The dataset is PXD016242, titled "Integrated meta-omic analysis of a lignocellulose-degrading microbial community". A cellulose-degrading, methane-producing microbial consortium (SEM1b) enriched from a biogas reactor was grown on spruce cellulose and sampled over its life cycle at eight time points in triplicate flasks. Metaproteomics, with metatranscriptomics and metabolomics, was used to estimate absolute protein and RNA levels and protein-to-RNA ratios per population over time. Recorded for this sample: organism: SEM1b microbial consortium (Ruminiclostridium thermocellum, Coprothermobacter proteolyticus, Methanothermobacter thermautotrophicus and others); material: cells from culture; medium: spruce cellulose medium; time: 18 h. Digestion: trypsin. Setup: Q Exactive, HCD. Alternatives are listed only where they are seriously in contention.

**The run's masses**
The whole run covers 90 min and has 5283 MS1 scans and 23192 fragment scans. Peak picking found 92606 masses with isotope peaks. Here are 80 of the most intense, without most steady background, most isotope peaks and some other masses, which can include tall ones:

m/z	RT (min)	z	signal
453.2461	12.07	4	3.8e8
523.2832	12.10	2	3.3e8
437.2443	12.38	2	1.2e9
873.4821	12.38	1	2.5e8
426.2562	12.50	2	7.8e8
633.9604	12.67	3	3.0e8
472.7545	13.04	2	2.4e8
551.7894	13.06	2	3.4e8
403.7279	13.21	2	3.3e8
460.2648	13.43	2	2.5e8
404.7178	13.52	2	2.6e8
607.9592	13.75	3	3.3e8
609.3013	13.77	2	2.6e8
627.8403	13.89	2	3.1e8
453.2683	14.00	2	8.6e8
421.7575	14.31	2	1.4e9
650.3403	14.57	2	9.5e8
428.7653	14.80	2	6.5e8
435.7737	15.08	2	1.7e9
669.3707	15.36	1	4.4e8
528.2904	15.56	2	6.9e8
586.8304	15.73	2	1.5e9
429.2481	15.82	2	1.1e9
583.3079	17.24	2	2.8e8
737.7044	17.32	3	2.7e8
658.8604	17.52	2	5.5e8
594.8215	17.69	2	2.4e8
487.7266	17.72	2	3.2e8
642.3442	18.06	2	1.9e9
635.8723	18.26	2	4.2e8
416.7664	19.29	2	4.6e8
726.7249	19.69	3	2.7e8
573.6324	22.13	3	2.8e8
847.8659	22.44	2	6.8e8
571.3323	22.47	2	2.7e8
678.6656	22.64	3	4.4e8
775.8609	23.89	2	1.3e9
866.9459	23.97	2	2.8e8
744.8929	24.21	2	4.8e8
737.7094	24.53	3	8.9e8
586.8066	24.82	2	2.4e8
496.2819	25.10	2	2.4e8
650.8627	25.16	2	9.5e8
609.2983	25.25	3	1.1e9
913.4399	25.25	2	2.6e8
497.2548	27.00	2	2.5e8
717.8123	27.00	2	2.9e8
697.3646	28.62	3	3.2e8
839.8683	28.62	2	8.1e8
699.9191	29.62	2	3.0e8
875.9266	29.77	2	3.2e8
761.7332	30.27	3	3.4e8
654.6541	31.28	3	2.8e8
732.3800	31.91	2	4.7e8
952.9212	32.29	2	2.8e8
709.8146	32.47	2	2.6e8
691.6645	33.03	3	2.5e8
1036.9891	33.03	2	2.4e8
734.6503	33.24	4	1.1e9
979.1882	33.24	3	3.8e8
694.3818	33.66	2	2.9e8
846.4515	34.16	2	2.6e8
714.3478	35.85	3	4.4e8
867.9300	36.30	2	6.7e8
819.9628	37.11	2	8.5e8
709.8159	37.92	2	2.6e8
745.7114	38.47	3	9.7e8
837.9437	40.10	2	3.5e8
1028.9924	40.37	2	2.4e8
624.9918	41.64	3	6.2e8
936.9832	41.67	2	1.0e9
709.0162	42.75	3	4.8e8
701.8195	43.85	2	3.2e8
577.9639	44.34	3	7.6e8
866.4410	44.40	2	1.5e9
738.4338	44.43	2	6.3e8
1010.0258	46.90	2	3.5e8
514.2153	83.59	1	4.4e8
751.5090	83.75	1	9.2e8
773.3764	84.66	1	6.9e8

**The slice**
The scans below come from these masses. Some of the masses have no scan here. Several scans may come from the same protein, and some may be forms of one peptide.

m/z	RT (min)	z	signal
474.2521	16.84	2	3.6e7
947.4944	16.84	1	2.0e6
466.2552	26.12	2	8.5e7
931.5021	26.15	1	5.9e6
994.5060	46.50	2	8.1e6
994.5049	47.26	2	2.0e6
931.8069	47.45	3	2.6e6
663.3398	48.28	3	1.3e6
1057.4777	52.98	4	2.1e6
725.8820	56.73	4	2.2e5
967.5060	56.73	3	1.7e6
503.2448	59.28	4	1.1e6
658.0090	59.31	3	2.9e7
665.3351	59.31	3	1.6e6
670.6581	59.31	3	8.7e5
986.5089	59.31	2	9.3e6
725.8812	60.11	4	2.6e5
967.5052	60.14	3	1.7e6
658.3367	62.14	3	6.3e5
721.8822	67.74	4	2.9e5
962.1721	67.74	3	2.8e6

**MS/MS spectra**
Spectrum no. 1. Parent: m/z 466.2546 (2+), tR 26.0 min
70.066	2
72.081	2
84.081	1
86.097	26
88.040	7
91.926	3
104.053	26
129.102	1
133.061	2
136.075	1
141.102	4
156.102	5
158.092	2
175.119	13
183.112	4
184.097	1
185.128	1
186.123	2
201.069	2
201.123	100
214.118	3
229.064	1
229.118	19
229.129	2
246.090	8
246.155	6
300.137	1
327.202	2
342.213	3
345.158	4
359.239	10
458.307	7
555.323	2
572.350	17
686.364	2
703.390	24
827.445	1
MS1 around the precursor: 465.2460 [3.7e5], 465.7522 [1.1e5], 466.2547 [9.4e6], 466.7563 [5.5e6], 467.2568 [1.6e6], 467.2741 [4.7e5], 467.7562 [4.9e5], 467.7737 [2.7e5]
Labelled peaks:
72.081 imm(V)
86.097 imm(L/I)
88.040 a1
104.053 imm(M)
158.092 y1-NH3
175.119 y1
185.128 int. LA
186.123 int. NV-CO
201.123 a2
214.118 int. NV
229.118 b2
229.129 y2-NH3
246.090 int. MN
246.155 y2
327.202 int. NVL
342.213 y3-NH3
345.158 int. MNV
359.239 y3
458.307 y4
555.323 y5-NH3
572.350 y5
703.390 y6
First choice: DIMNVLAR, probability 99%

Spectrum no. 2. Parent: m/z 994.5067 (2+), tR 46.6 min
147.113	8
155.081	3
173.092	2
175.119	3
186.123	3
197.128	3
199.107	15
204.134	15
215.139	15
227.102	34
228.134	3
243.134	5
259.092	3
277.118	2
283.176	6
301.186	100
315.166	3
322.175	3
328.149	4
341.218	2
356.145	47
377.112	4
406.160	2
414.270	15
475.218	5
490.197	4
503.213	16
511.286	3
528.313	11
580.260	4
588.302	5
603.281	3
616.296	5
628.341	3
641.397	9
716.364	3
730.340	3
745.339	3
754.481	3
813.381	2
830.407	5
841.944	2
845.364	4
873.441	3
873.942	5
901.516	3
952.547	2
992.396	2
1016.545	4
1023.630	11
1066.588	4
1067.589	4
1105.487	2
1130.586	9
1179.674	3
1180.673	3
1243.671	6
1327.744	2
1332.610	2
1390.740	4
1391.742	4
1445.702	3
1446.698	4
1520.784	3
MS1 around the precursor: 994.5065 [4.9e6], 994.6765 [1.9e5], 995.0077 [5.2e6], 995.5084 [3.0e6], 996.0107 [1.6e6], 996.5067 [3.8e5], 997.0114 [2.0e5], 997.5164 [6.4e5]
Labelled peaks:
147.113 y1
155.081 int. PG
186.123 y2-H2O
199.107 int. PE-CO
204.134 y2
215.139 a2
227.102 int. PE
228.134 int. LN
243.134 b2
259.092 int. EE
277.118 int. EF
283.176 y3-H2O
301.186 y3
322.175 b3-H2O
341.218 int. ILN
356.145 int. PEE
377.112 int. NDM(ox)
406.160 int. EEF
414.270 y4
490.197 int. LNDM(ox)
503.213 int. PEEF
511.286 y5-NH3
528.313 y5
580.260 b5-H2O
616.296 int. PEEFL
641.397 y6
730.340 int. PEEFLN
745.339 b6
754.481 y7
873.441 y15^2+
873.942 y15^2+ isotope
901.516 y8
952.547 y9-CH4SO
1016.545 y9
1066.588 y10-CH4SO
1067.589 y10-CH4SO isotope
1130.586 y10
1179.674 y11-CH4SO
1180.673 y11-CH4SO isotope
1243.671 y11
1390.740 y12
1391.742 y12 isotope
First choice: ELPEEFLNDM(ox)ILNLPGK, probability 99%

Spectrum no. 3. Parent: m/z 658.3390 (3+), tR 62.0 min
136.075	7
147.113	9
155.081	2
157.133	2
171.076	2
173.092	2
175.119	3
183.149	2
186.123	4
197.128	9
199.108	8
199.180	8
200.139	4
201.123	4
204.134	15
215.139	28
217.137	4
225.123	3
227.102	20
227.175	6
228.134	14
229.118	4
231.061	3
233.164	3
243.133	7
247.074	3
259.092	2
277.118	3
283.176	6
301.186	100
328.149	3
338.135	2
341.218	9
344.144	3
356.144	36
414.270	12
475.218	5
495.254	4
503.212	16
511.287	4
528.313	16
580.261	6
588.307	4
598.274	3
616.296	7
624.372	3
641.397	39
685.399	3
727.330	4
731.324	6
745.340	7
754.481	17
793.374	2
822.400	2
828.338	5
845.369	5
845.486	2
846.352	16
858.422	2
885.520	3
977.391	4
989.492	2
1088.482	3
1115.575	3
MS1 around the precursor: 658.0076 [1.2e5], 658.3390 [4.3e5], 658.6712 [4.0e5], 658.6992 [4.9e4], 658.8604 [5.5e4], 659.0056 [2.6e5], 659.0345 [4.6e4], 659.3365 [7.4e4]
Compared with scan 2, this peptide measures about 15.00 Da lighter. Recurring here: scan 2's b6, y1, y2, y3, y4, y5, y6 and y7. Moved by the same mass: that scan's y10 to 1115.575.
Labelled peaks:
147.113 y1
155.081 int. PG
186.123 y2-H2O
199.108 int. PE-CO
199.180 int. IL-CO
200.139 int. LN-CO
201.123 int. LN(deam)-CO
204.134 y2
215.139 a2
225.123 b2-H2O
227.102 int. PE
227.175 int. IL
228.134 int. LN
229.118 int. LN(deam)
231.061 int. N(deam)D
243.133 b2
247.074 int. DM
259.092 int. EE
277.118 int. EF
283.176 y3-H2O
301.186 y3
338.135 int. PEE-H2O
341.218 int. ILN
344.144 int. LN(deam)D
356.144 int. PEE
414.270 y4
503.212 int. PEEF
511.287 y5-NH3
528.313 y5
580.261 b5-H2O
598.274 b5
616.296 int. PEEFL
624.372 y6-NH3
641.397 y6
727.330 b6-H2O
731.324 int. PEEFLN(deam)
745.340 b6
754.481 y7
858.422 b7
885.520 y8
1088.482 b9
1115.575 y10
First choice: ELPEEFLN(deam)DMILNLPGK, probability 95%

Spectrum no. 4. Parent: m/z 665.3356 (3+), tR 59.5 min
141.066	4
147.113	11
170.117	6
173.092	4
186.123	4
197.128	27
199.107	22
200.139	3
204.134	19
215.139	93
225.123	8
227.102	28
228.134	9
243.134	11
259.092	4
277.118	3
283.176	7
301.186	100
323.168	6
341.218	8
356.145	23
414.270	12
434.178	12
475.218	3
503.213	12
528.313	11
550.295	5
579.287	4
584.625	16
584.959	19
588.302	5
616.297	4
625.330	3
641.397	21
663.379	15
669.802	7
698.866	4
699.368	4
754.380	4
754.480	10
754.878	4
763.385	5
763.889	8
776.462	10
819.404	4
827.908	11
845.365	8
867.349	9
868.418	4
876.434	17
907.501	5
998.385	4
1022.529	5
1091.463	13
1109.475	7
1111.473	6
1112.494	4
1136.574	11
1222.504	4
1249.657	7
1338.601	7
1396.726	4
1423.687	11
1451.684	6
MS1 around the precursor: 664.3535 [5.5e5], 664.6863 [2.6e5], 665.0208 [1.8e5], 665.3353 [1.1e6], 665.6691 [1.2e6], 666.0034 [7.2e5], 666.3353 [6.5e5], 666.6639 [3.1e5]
Against scan 2, this peptide measures about 5.99 Da heavier. Shared peaks include scan 2's b2, y1, y2, y3, y4, y5, y6 and y7. Moved by the same mass, divided by the ion's charge: scan 2's y9 to 1022.529, y10 to 1136.574, y11 to 1249.657, y12 to 1396.726, y15^2+ to 876.434.
Labelled peaks:
147.113 y1
186.123 y2-H2O
199.107 int. PE-CO
200.139 int. LN-CO
204.134 y2
215.139 a2
225.123 b2-H2O
227.102 int. PE
228.134 int. LN
243.134 b2
259.092 int. EE
277.118 int. EF
283.176 y3-H2O
301.186 y3
341.218 int. ILN
356.145 int. PEE
414.270 y4
503.213 int. PEEF
528.313 y5
584.625 y15^3+
584.959 y15^3+ isotope
616.297 int. PEEFL
625.330 y11^2+
641.397 y6
698.866 y12^2+
699.368 y12^2+ isotope
754.380 y13-H2O^2+
754.480 y7
754.878 y13-NH3^2+
763.385 y13^2+
763.889 y13^2+ isotope
827.908 y14^2+
876.434 y15^2+
1022.529 y9
1091.463 b9-H2O
1109.475 b9
1136.574 y10
1222.504 b10-H2O
1249.657 y11
1396.726 y12
First choice: ELPEEFLNDMILNLPGK plus a sodium ion in place of a proton (+21.982 Da), site not determined, probability 90%

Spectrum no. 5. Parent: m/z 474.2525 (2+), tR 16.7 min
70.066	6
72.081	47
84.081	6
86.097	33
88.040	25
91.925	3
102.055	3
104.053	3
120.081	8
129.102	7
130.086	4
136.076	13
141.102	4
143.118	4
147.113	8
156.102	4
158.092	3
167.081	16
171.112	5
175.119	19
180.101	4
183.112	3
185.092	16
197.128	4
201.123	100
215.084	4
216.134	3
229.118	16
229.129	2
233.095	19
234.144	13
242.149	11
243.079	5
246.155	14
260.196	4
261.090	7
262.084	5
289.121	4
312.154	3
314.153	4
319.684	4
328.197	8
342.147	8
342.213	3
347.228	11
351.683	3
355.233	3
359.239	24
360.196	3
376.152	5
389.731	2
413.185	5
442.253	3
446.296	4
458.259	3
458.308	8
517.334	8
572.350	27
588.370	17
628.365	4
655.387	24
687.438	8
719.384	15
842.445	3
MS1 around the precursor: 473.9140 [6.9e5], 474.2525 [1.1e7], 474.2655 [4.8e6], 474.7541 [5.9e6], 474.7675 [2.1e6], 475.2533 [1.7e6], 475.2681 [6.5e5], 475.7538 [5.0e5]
Relative to scan 1, the neutral mass is about 16.00 Da heavier. The peaks in common include that scan's b2, y1, y2, y3, y4 and y5. Moved by the same mass: that scan's y6 to 719.384.
Labelled peaks:
72.081 imm(V)
86.097 imm(L/I)
88.040 a1
104.053 imm(M)
158.092 y1-NH3
175.119 y1
201.123 a2
229.118 b2
229.129 y2-NH3
246.155 y2
262.084 int. M(ox)N
312.154 b3-CH4SO
328.197 y6-CH4SO^2+
342.213 y3-NH3
351.683 y6-NH3^2+
359.239 y3
360.196 y6^2+
376.152 b3
442.253 p-CH4SO^2+
458.308 y4
572.350 y5
655.387 y6-CH4SO
719.384 y6
First choice: DIM(ox)NVLAR, probability 99%

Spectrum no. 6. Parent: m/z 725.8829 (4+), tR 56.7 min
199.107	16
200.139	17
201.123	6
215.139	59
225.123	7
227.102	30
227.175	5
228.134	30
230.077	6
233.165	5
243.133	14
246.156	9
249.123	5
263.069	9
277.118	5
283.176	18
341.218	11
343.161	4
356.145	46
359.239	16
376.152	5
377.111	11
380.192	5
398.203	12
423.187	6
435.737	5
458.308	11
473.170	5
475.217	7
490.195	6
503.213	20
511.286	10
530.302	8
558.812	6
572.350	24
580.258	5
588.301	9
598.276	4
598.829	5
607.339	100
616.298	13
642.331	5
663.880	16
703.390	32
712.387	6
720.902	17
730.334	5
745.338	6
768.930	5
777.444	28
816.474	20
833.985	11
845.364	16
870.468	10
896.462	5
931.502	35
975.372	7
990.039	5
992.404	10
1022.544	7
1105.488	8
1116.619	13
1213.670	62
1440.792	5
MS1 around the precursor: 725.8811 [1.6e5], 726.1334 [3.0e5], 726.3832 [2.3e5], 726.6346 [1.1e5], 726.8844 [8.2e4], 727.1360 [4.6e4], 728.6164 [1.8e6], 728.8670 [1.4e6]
Relative to scan 2, the neutral mass is about 912.50 Da heavier. The peaks in common include scan 2's b2 and b6. Moved by the same mass: that scan's y2 to 1116.619 (y10 here), y3 to 1213.670 (y11 here), y5 to 1440.792 (y13 here).
Labelled peaks:
199.107 int. PE-CO
200.139 int. LN-CO
215.139 a2
225.123 b2-H2O
227.102 int. PE
227.175 int. IL
228.134 int. LN
230.077 int. ND
243.133 b2
246.156 y2
249.123 int. EF-CO
263.069 int. DM(ox)
277.118 int. EF
283.176 int. PGK
341.218 int. ILN
343.161 int. LND
356.145 int. PEE
359.239 y3
376.152 int. DM(ox)I
377.111 int. NDM(ox)
398.203 int. PGKD
458.308 y4
490.195 int. LNDM(ox)
503.213 int. PEEF
511.286 int. PGKDI
530.302 y9^2+
558.812 y10^2+
572.350 y5
580.258 b5-H2O
598.276 b5
598.829 y11-NH3^2+
607.339 y11^2+
616.298 int. PEEFL
642.331 int. PGKDIM
663.880 y12^2+
703.390 y6
712.387 y13-NH3^2+
720.902 y13^2+
730.334 int. PEEFLN
745.338 b6
768.930 y14-NH3^2+
777.444 y14^2+
816.474 y7
833.985 y15^2+
931.502 y8
1116.619 y10
1213.670 y11
1440.792 y13
First choice: ELPEEFLNDM(ox)ILNLPGKDIMNVLAR, probability 90%

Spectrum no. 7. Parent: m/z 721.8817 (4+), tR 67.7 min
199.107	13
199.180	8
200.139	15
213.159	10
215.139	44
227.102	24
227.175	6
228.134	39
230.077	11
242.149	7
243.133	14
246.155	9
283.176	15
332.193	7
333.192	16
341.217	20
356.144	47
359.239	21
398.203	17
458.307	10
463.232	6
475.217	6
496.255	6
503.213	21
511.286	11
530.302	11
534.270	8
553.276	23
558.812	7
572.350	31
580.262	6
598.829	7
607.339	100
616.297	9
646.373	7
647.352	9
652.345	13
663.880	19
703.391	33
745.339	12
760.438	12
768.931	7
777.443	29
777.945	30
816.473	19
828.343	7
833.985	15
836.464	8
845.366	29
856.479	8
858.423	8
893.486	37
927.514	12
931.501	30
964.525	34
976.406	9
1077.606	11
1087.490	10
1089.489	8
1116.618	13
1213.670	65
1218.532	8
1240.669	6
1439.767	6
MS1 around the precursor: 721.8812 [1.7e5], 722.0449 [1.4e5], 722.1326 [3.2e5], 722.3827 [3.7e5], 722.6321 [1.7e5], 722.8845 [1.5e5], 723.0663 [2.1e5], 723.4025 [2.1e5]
Against scan 6, the neutral mass is about 16.00 Da lighter. Recurring here: scan 6's y9^2+, y10, y10^2+, y11, y11^2+, y12^2+, y14^2+ and y15^2+.
Labelled peaks:
199.107 int. PE-CO
199.180 int. IL-CO
200.139 int. LN-CO
213.159 int. VL
215.139 a2
227.102 int. PE
227.175 int. IL
228.134 int. LN
230.077 int. ND
243.133 b2
246.155 y2
283.176 int. PGK
341.217 int. ILN
356.144 int. PEE
359.239 y3
398.203 int. PGKD
458.307 y4
503.213 int. PEEF
511.286 int. PGKDI
530.302 y9^2+
558.812 y10^2+
572.350 y5
580.262 b5-H2O
598.829 y11-NH3^2+
607.339 y11^2+
616.297 int. PEEFL
663.880 y12^2+
703.391 y6
745.339 b6
768.931 y14-NH3^2+
777.443 y14^2+
777.945 y14^2+ isotope
816.473 y7
833.985 y15^2+
858.423 b7
931.501 y8
1087.490 b9
1116.618 y10
1213.670 y11
1218.532 b10
First choice: ELPEEFLNDMILNLPGKDIMNVLAR, probability 99%

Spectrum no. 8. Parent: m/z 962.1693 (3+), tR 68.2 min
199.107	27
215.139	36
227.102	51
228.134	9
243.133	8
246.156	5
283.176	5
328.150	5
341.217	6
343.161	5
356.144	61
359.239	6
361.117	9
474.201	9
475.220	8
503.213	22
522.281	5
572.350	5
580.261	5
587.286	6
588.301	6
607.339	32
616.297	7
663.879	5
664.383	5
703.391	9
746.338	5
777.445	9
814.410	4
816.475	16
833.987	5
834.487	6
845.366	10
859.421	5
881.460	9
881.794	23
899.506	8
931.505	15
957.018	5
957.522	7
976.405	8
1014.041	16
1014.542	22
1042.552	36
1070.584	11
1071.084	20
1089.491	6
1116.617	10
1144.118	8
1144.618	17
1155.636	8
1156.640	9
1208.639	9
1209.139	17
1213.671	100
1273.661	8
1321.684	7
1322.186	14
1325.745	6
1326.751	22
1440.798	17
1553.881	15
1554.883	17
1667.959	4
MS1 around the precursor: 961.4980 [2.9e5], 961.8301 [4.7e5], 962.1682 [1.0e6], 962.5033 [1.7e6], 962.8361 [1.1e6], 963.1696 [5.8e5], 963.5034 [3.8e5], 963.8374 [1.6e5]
The same neutral mass as scan 7, at another charge. Shared peaks include that scan's y7, y8, y10, y11, y11^2+, y12^2+, y14^2+ and y15^2+.
Labelled peaks:
199.107 int. PE-CO
215.139 a2
227.102 int. PE
228.134 int. LN
243.133 b2
246.156 y2
283.176 int. PGK
341.217 int. ILN
343.161 int. LND
356.144 int. PEE
359.239 y3
361.117 int. NDM
474.201 int. LNDM
503.213 int. PEEF
572.350 y5
580.261 b5-H2O
607.339 y11^2+
616.297 int. PEEFL
663.879 y12^2+
664.383 y12^2+ isotope
703.391 y6
777.445 y14^2+
816.475 y7
833.987 y15^2+
834.487 y15^2+ isotope
881.460 y23^3+
881.794 y23^3+ isotope
899.506 y16^2+
931.505 y8
957.018 y17^2+
957.522 y17^2+ isotope
1014.041 y18^2+
1014.542 y18^2+ isotope
1070.584 y19^2+
1071.084 y19^2+ isotope
1116.617 y10
1144.118 y20^2+
1144.618 y20^2+ isotope
1208.639 y21^2+
1209.139 y21^2+ isotope
1213.671 y11
1321.684 y23^2+
1322.186 y23^2+ isotope
1326.751 y12
1440.798 y13
1553.881 y14
1554.883 y14 isotope
First choice: ELPEEFLNDMILNLPGKDIMNVLAR, probability 99%

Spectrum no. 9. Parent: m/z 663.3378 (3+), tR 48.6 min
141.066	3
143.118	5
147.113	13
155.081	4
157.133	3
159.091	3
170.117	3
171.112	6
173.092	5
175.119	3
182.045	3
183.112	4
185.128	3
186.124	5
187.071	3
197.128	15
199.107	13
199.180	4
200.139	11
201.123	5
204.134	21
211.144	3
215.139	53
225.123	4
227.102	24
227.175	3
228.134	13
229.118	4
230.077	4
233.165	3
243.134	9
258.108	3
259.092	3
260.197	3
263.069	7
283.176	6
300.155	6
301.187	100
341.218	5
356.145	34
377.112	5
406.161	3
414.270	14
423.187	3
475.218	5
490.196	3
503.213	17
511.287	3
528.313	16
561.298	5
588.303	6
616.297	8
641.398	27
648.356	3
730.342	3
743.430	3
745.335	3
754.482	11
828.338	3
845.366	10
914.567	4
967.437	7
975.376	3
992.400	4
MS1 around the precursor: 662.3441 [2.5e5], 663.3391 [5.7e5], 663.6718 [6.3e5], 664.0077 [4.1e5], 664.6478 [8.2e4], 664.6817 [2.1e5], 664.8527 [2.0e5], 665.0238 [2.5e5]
Same neutral mass as scan 2, in a different charge state, but 2 min later. The peaks in common include that scan's b6, y1, y2, y3, y4, y5, y6 and y7.
Labelled peaks:
147.113 y1
155.081 int. PG
186.124 y2-H2O
199.107 int. PE-CO
199.180 int. IL-CO
200.139 int. LN-CO
204.134 y2
211.144 int. LP
215.139 a2
225.123 b2-H2O
227.102 int. PE
227.175 int. IL
228.134 int. LN
230.077 int. ND
243.134 b2
259.092 int. EE
263.069 int. DM(ox)
283.176 y3-H2O
301.187 y3
341.218 int. ILN
356.145 int. PEE
377.112 int. NDM(ox)
406.161 int. EEF
414.270 y4
490.196 int. LNDM(ox)
503.213 int. PEEF
511.287 y5-NH3
528.313 y5
616.297 int. PEEFL
641.398 y6
730.342 int. PEEFLN
745.335 b6
754.482 y7
First choice: ELPEEFLNDM(ox)ILNLPGK, probability 98%

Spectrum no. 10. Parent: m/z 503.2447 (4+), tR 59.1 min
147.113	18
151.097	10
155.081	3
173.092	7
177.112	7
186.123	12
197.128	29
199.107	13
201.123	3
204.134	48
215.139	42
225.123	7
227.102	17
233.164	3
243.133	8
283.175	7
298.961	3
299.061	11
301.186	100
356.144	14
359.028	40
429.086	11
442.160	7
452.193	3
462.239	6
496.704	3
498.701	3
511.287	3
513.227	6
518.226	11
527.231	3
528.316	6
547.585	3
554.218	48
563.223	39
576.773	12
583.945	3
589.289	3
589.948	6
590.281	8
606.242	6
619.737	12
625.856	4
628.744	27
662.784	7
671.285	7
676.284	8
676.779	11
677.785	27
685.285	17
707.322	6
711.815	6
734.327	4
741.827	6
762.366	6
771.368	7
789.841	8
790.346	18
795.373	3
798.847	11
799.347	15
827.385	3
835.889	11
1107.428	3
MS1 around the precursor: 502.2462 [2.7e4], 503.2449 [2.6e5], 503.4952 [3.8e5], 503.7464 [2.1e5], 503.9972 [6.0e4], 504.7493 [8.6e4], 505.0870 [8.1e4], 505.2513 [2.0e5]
Relative to scan 4, the neutral mass is about 15.96 Da heavier. The peaks in common include that scan's b2, y1, y2, y3 and y5. Moved by the same mass, divided by the ion's charge: scan 4's y13^2+ to 771.368, y14^2+ to 835.889.
Labelled peaks:
147.113 y1
151.097 y3^2+
186.123 y2-H2O
204.134 y2
215.139 a2
225.123 b2-H2O
243.133 b2
283.175 y3-H2O
301.186 y3
356.144 int. PEE
511.287 y5-NH3
528.316 y5
576.773 y10^2+
762.366 y13-H2O^2+
771.368 y13^2+
835.889 y14^2+
1107.428 b9-H2O
First choice: ELPEEFLNDMILNLPGK, carrying a calcium ion in place of two protons (+37.947 Da) at an undetermined site, probability 90%

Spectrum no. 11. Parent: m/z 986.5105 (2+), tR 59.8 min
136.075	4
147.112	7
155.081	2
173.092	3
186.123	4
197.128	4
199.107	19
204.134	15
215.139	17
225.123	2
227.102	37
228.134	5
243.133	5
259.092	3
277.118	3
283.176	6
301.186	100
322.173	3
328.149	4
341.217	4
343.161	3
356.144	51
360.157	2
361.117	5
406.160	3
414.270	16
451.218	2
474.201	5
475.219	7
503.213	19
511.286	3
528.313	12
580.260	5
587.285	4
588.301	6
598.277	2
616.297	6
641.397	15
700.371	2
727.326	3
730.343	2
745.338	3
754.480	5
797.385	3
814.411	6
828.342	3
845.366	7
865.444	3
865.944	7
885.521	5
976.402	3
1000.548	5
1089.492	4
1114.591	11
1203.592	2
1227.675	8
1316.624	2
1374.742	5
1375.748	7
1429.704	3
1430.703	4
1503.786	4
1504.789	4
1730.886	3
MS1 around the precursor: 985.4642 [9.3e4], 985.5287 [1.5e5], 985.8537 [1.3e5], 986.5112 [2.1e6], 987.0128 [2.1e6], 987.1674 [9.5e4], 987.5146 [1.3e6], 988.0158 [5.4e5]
Relative to scan 3, the neutral mass is about 0.99 Da lighter. Recurring here: that scan's y1, y2, y3, y4, y5, y6, y7 and y8. Moved by the same mass: scan 3's y10 to 1114.591.
Labelled peaks:
147.112 y1
155.081 int. PG
186.123 y2-H2O
199.107 int. PE-CO
204.134 y2
215.139 a2
225.123 b2-H2O
227.102 int. PE
228.134 int. LN
243.133 b2
259.092 int. EE
277.118 int. EF
283.176 y3-H2O
301.186 y3
322.173 b3-H2O
341.217 int. ILN
343.161 int. LND
356.144 int. PEE
360.157 int. DMI
361.117 int. NDM
406.160 int. EEF
414.270 y4
451.218 b4-H2O
474.201 int. LNDM
503.213 int. PEEF
511.286 y5-NH3
528.313 y5
580.260 b5-H2O
598.277 b5
616.297 int. PEEFL
641.397 y6
727.326 b6-H2O
730.343 int. PEEFLN
745.338 b6
754.480 y7
865.444 y15^2+
885.521 y8
1000.548 y9
1114.591 y10
1227.675 y11
1374.742 y12
1375.748 y12 isotope
1503.786 y13
1504.789 y13 isotope
First choice: ELPEEFLNDMILNLPGK, probability 99%

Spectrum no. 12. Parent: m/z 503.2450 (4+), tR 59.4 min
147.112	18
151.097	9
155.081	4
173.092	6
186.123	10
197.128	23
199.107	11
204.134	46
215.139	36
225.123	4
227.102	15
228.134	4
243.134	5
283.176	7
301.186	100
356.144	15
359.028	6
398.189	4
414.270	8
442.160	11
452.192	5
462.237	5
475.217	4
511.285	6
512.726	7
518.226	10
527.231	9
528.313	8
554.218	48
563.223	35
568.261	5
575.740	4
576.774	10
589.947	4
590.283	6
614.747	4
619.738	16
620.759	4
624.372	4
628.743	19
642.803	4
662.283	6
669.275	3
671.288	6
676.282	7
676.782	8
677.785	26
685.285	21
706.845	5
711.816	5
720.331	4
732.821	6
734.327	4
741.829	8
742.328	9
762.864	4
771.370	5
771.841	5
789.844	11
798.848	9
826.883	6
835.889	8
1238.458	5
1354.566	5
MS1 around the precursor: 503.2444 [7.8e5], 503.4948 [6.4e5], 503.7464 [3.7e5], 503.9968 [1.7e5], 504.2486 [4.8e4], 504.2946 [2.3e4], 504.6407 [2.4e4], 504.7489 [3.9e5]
The same precursor as scan 10 and at about the same time. The peaks in common include scan 10's y1, y2, y3, y3^2+, y5, y10^2+, y13^2+ and y14^2+.
Labelled peaks:
147.112 y1
151.097 y3^2+
186.123 y2-H2O
204.134 y2
215.139 a2
225.123 b2-H2O
243.134 b2
283.176 y3-H2O
301.186 y3
356.144 int. PEE
414.270 y4
511.285 y5-NH3
528.313 y5
568.261 y10-NH3^2+
576.774 y10^2+
624.372 y6-NH3
706.845 y12^2+
771.370 y13^2+
826.883 y14-H2O^2+
835.889 y14^2+
1238.458 b10-H2O
First choice: ELPEEFLNDMILNLPGK plus a calcium ion in place of two protons (+37.947 Da), site not determined, probability 90%

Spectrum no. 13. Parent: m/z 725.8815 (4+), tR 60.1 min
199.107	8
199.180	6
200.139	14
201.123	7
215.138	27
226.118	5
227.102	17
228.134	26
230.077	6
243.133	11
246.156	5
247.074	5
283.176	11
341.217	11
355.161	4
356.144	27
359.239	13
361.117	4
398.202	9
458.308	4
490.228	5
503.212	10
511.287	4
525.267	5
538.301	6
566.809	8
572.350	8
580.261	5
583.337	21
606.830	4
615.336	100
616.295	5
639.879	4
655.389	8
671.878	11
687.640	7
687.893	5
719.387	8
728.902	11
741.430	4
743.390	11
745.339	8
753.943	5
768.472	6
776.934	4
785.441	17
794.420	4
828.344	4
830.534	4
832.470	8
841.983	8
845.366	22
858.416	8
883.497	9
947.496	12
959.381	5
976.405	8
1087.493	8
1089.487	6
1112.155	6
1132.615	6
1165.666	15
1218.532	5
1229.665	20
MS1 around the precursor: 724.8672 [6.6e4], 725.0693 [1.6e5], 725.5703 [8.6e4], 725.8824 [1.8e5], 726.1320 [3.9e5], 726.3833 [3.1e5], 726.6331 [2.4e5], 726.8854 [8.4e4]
Same precursor as scan 6, but 3 min later. A modification may sit on another residue here, which would move the fragments between the two sites. The peaks in common include that scan's b2, b6, y2, y3, y4 and y5.
Labelled peaks:
199.107 int. PE-CO
200.139 int. LN-CO
215.138 a2
227.102 int. PE
228.134 int. LN
230.077 int. ND
243.133 b2
246.156 y2
247.074 int. DM
283.176 int. PGK
341.217 int. ILN
356.144 int. PEE
359.239 y3
361.117 int. NDM
398.202 int. PGKD
458.308 y4
490.228 int. FLND
503.212 int. PEEF
511.287 int. PGKDI
538.301 y9^2+
566.809 y10^2+
572.350 y5
580.261 b5-H2O
583.337 y11-CH4SO^2+
615.336 y11^2+
616.295 int. PEEFL
639.879 y12-CH4SO^2+
655.389 y6-CH4SO
671.878 y12^2+
719.387 y6
728.902 y13^2+
745.339 b6
768.472 y7-CH4SO
776.934 y14-NH3^2+
785.441 y14^2+
832.470 y7
841.983 y15^2+
858.416 b7
883.497 y8-CH4SO
947.496 y8
1087.493 b9
1132.615 y10
1165.666 y11-CH4SO
1218.532 b10
1229.665 y11
First choice: ELPEEFLNDMILNLPGKDIM(ox)NVLAR, probability 99%

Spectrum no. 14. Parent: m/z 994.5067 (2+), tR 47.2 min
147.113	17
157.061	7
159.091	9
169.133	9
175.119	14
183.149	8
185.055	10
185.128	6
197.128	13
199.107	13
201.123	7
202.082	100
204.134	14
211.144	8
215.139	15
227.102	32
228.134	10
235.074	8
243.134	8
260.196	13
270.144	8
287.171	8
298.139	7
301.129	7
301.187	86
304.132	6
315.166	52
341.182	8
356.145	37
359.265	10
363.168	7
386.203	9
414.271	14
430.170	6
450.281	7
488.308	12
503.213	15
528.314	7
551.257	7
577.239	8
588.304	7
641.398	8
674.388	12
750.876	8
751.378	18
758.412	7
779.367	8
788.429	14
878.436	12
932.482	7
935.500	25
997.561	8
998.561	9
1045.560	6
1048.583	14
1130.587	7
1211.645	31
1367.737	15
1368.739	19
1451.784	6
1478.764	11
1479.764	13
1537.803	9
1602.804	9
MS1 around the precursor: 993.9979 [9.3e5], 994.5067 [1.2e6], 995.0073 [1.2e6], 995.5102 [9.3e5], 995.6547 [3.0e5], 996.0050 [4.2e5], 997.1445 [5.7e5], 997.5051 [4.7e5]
The same precursor as scan 2. Recurring here: that scan's b2, y1, y2, y3, y4, y5, y6 and y10.
Labelled peaks:
147.113 y1
204.134 y2
215.139 a2
243.134 b2
301.187 y3
356.145 int. PEE
414.271 y4
503.213 int. PEEF
528.314 y5
641.398 y6
1130.587 y10
First choice: ELPEEFLNDM(ox)ILNLPGK, probability 95%
Probable co-eluting peptide: SNLASM(ox)GVYIFNWEVLK [z=2] - b2 202.082, y2 260.196, b3 315.166, y3 359.265, b4 386.203, y4 488.308, y5 674.388, y6 788.429, y7 935.500, y8 1048.583, y9 1211.645, y11 1367.737

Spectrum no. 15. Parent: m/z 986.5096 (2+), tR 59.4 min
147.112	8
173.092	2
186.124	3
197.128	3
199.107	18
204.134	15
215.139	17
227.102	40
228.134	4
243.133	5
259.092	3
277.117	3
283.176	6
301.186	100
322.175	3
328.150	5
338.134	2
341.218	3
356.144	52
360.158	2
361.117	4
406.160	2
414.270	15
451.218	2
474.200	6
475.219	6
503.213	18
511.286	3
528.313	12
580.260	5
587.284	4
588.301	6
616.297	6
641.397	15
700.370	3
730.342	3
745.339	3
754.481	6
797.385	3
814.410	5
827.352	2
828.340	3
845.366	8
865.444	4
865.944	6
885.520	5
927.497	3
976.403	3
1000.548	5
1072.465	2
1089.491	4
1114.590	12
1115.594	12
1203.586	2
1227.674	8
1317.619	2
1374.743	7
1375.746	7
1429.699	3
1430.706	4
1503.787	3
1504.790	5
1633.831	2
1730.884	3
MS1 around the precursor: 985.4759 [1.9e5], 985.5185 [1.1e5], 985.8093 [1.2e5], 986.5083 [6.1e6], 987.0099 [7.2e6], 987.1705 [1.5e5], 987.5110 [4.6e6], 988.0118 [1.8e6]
Same precursor as scan 11 and at about the same time. Recurring here: that scan's y7, y8, y9, y10, y11, y12, y13 and y15^2+.
Labelled peaks:
147.112 y1
186.124 y2-H2O
199.107 int. PE-CO
204.134 y2
215.139 a2
227.102 int. PE
228.134 int. LN
243.133 b2
259.092 int. EE
277.117 int. EF
283.176 y3-H2O
301.186 y3
322.175 b3-H2O
338.134 int. PEE-H2O
341.218 int. ILN
356.144 int. PEE
360.158 int. DMI
361.117 int. NDM
406.160 int. EEF
414.270 y4
451.218 b4-H2O
474.200 int. LNDM
503.213 int. PEEF
511.286 y5-NH3
528.313 y5
580.260 b5-H2O
616.297 int. PEEFL
641.397 y6
730.342 int. PEEFLN
745.339 b6
754.481 y7
865.444 y15^2+
865.944 y15^2+ isotope
885.520 y8
1000.548 y9
1114.590 y10
1115.594 y10 isotope
1227.674 y11
1374.743 y12
1375.746 y12 isotope
1503.787 y13
1504.790 y13 isotope
First choice: ELPEEFLNDMILNLPGK, probability 99%

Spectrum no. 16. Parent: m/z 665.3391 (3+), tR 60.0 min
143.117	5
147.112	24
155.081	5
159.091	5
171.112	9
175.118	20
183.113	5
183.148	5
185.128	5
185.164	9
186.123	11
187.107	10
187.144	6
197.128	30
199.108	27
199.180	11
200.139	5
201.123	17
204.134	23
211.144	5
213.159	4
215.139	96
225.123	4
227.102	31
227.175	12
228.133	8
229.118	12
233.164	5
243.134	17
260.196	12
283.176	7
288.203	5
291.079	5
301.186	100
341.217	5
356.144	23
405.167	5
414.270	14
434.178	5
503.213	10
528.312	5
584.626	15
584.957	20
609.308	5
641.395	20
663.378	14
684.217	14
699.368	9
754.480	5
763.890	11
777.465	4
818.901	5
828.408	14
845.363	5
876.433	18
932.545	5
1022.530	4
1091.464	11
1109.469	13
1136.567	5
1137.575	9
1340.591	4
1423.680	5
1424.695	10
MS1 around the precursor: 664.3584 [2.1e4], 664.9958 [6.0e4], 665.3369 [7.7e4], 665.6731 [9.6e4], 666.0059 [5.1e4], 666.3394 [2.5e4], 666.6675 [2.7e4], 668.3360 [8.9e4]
Same precursor as scan 4. Shared peaks include scan 4's y4, y5, y6, y7, y9, y10, y15^2+ and y15^3+.
Labelled peaks:
147.112 y1
155.081 int. PG
183.148 int. LP-CO
186.123 y2-H2O
187.107 y2-NH3
199.108 int. PE-CO
199.180 int. IL-CO
200.139 int. LN-CO
204.134 y2
211.144 int. LP
215.139 a2
225.123 b2-H2O
227.102 int. PE
227.175 int. IL
228.133 int. LN
243.134 b2
283.176 y3-H2O
301.186 y3
341.217 int. ILN
356.144 int. PEE
414.270 y4
503.213 int. PEEF
528.312 y5
584.626 y15^3+
584.957 y15^3+ isotope
641.395 y6
754.480 y7
818.901 y14-H2O^2+
876.433 y15^2+
1022.530 y9
1091.464 b9-H2O
1109.469 b9
1136.567 y10
First choice: ELPEEFLNDMILNLPGK with a sodium ion in place of a proton (+21.982 Da); the site is not settled, probability 90%

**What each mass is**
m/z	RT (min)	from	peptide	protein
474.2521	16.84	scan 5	DIM(ox)NVLAR	Citrate synthase (A3DJU4)
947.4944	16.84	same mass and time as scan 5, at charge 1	DIM(ox)NVLAR	Citrate synthase (A3DJU4)
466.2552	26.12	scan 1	DIMNVLAR	Citrate synthase (A3DJU4)
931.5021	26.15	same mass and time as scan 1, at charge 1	DIMNVLAR	Citrate synthase (A3DJU4)
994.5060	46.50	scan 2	ELPEEFLNDM(ox)ILNLPGK	Citrate synthase (A3DJU4)
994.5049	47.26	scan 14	ELPEEFLNDM(ox)ILNLPGK	Citrate synthase (A3DJU4)
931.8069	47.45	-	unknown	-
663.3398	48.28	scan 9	ELPEEFLNDM(ox)ILNLPGK	Citrate synthase (A3DJU4)
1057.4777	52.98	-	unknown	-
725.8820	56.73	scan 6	ELPEEFLNDM(ox)ILNLPGKDIMNVLAR	Citrate synthase (A3DJU4)
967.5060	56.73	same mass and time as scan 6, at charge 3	ELPEEFLNDM(ox)ILNLPGKDIMNVLAR	Citrate synthase (A3DJU4)
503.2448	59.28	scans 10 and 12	ELPEEFLNDMILNLPGK with a calcium ion in place of two protons (+37.947 Da); the site is not settled	Citrate synthase (A3DJU4)
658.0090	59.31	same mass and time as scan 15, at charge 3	ELPEEFLNDMILNLPGK	Citrate synthase (A3DJU4)
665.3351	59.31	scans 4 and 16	ELPEEFLNDMILNLPGK with a sodium ion in place of a proton (+21.982 Da) (unlocalised)	Citrate synthase (A3DJU4)
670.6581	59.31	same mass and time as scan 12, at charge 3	ELPEEFLNDMILNLPGK and a calcium ion in place of two protons (+37.947 Da), position not fixed by the fragments	Citrate synthase (A3DJU4)
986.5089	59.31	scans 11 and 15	ELPEEFLNDMILNLPGK	Citrate synthase (A3DJU4)
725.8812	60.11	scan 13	ELPEEFLNDMILNLPGKDIM(ox)NVLAR	Citrate synthase (A3DJU4)
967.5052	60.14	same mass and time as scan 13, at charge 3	ELPEEFLNDMILNLPGKDIM(ox)NVLAR	Citrate synthase (A3DJU4)
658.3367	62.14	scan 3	ELPEEFLN(deam)DMILNLPGK	Citrate synthase (A3DJU4)
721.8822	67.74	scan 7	ELPEEFLNDMILNLPGKDIMNVLAR	Citrate synthase (A3DJU4)
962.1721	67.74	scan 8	ELPEEFLNDMILNLPGKDIMNVLAR	Citrate synthase (A3DJU4)

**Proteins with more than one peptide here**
- Scans 1, 2, 3, 4, 5, 6, 7, 8, 9, 10, 11, 12, 13, 14, 15 and 16: 3 peptides of Citrate synthase (Cthe_3027, A3DJU4, Acetivibrio thermocellus). These scans cover residues 128-152 of its 456 residues.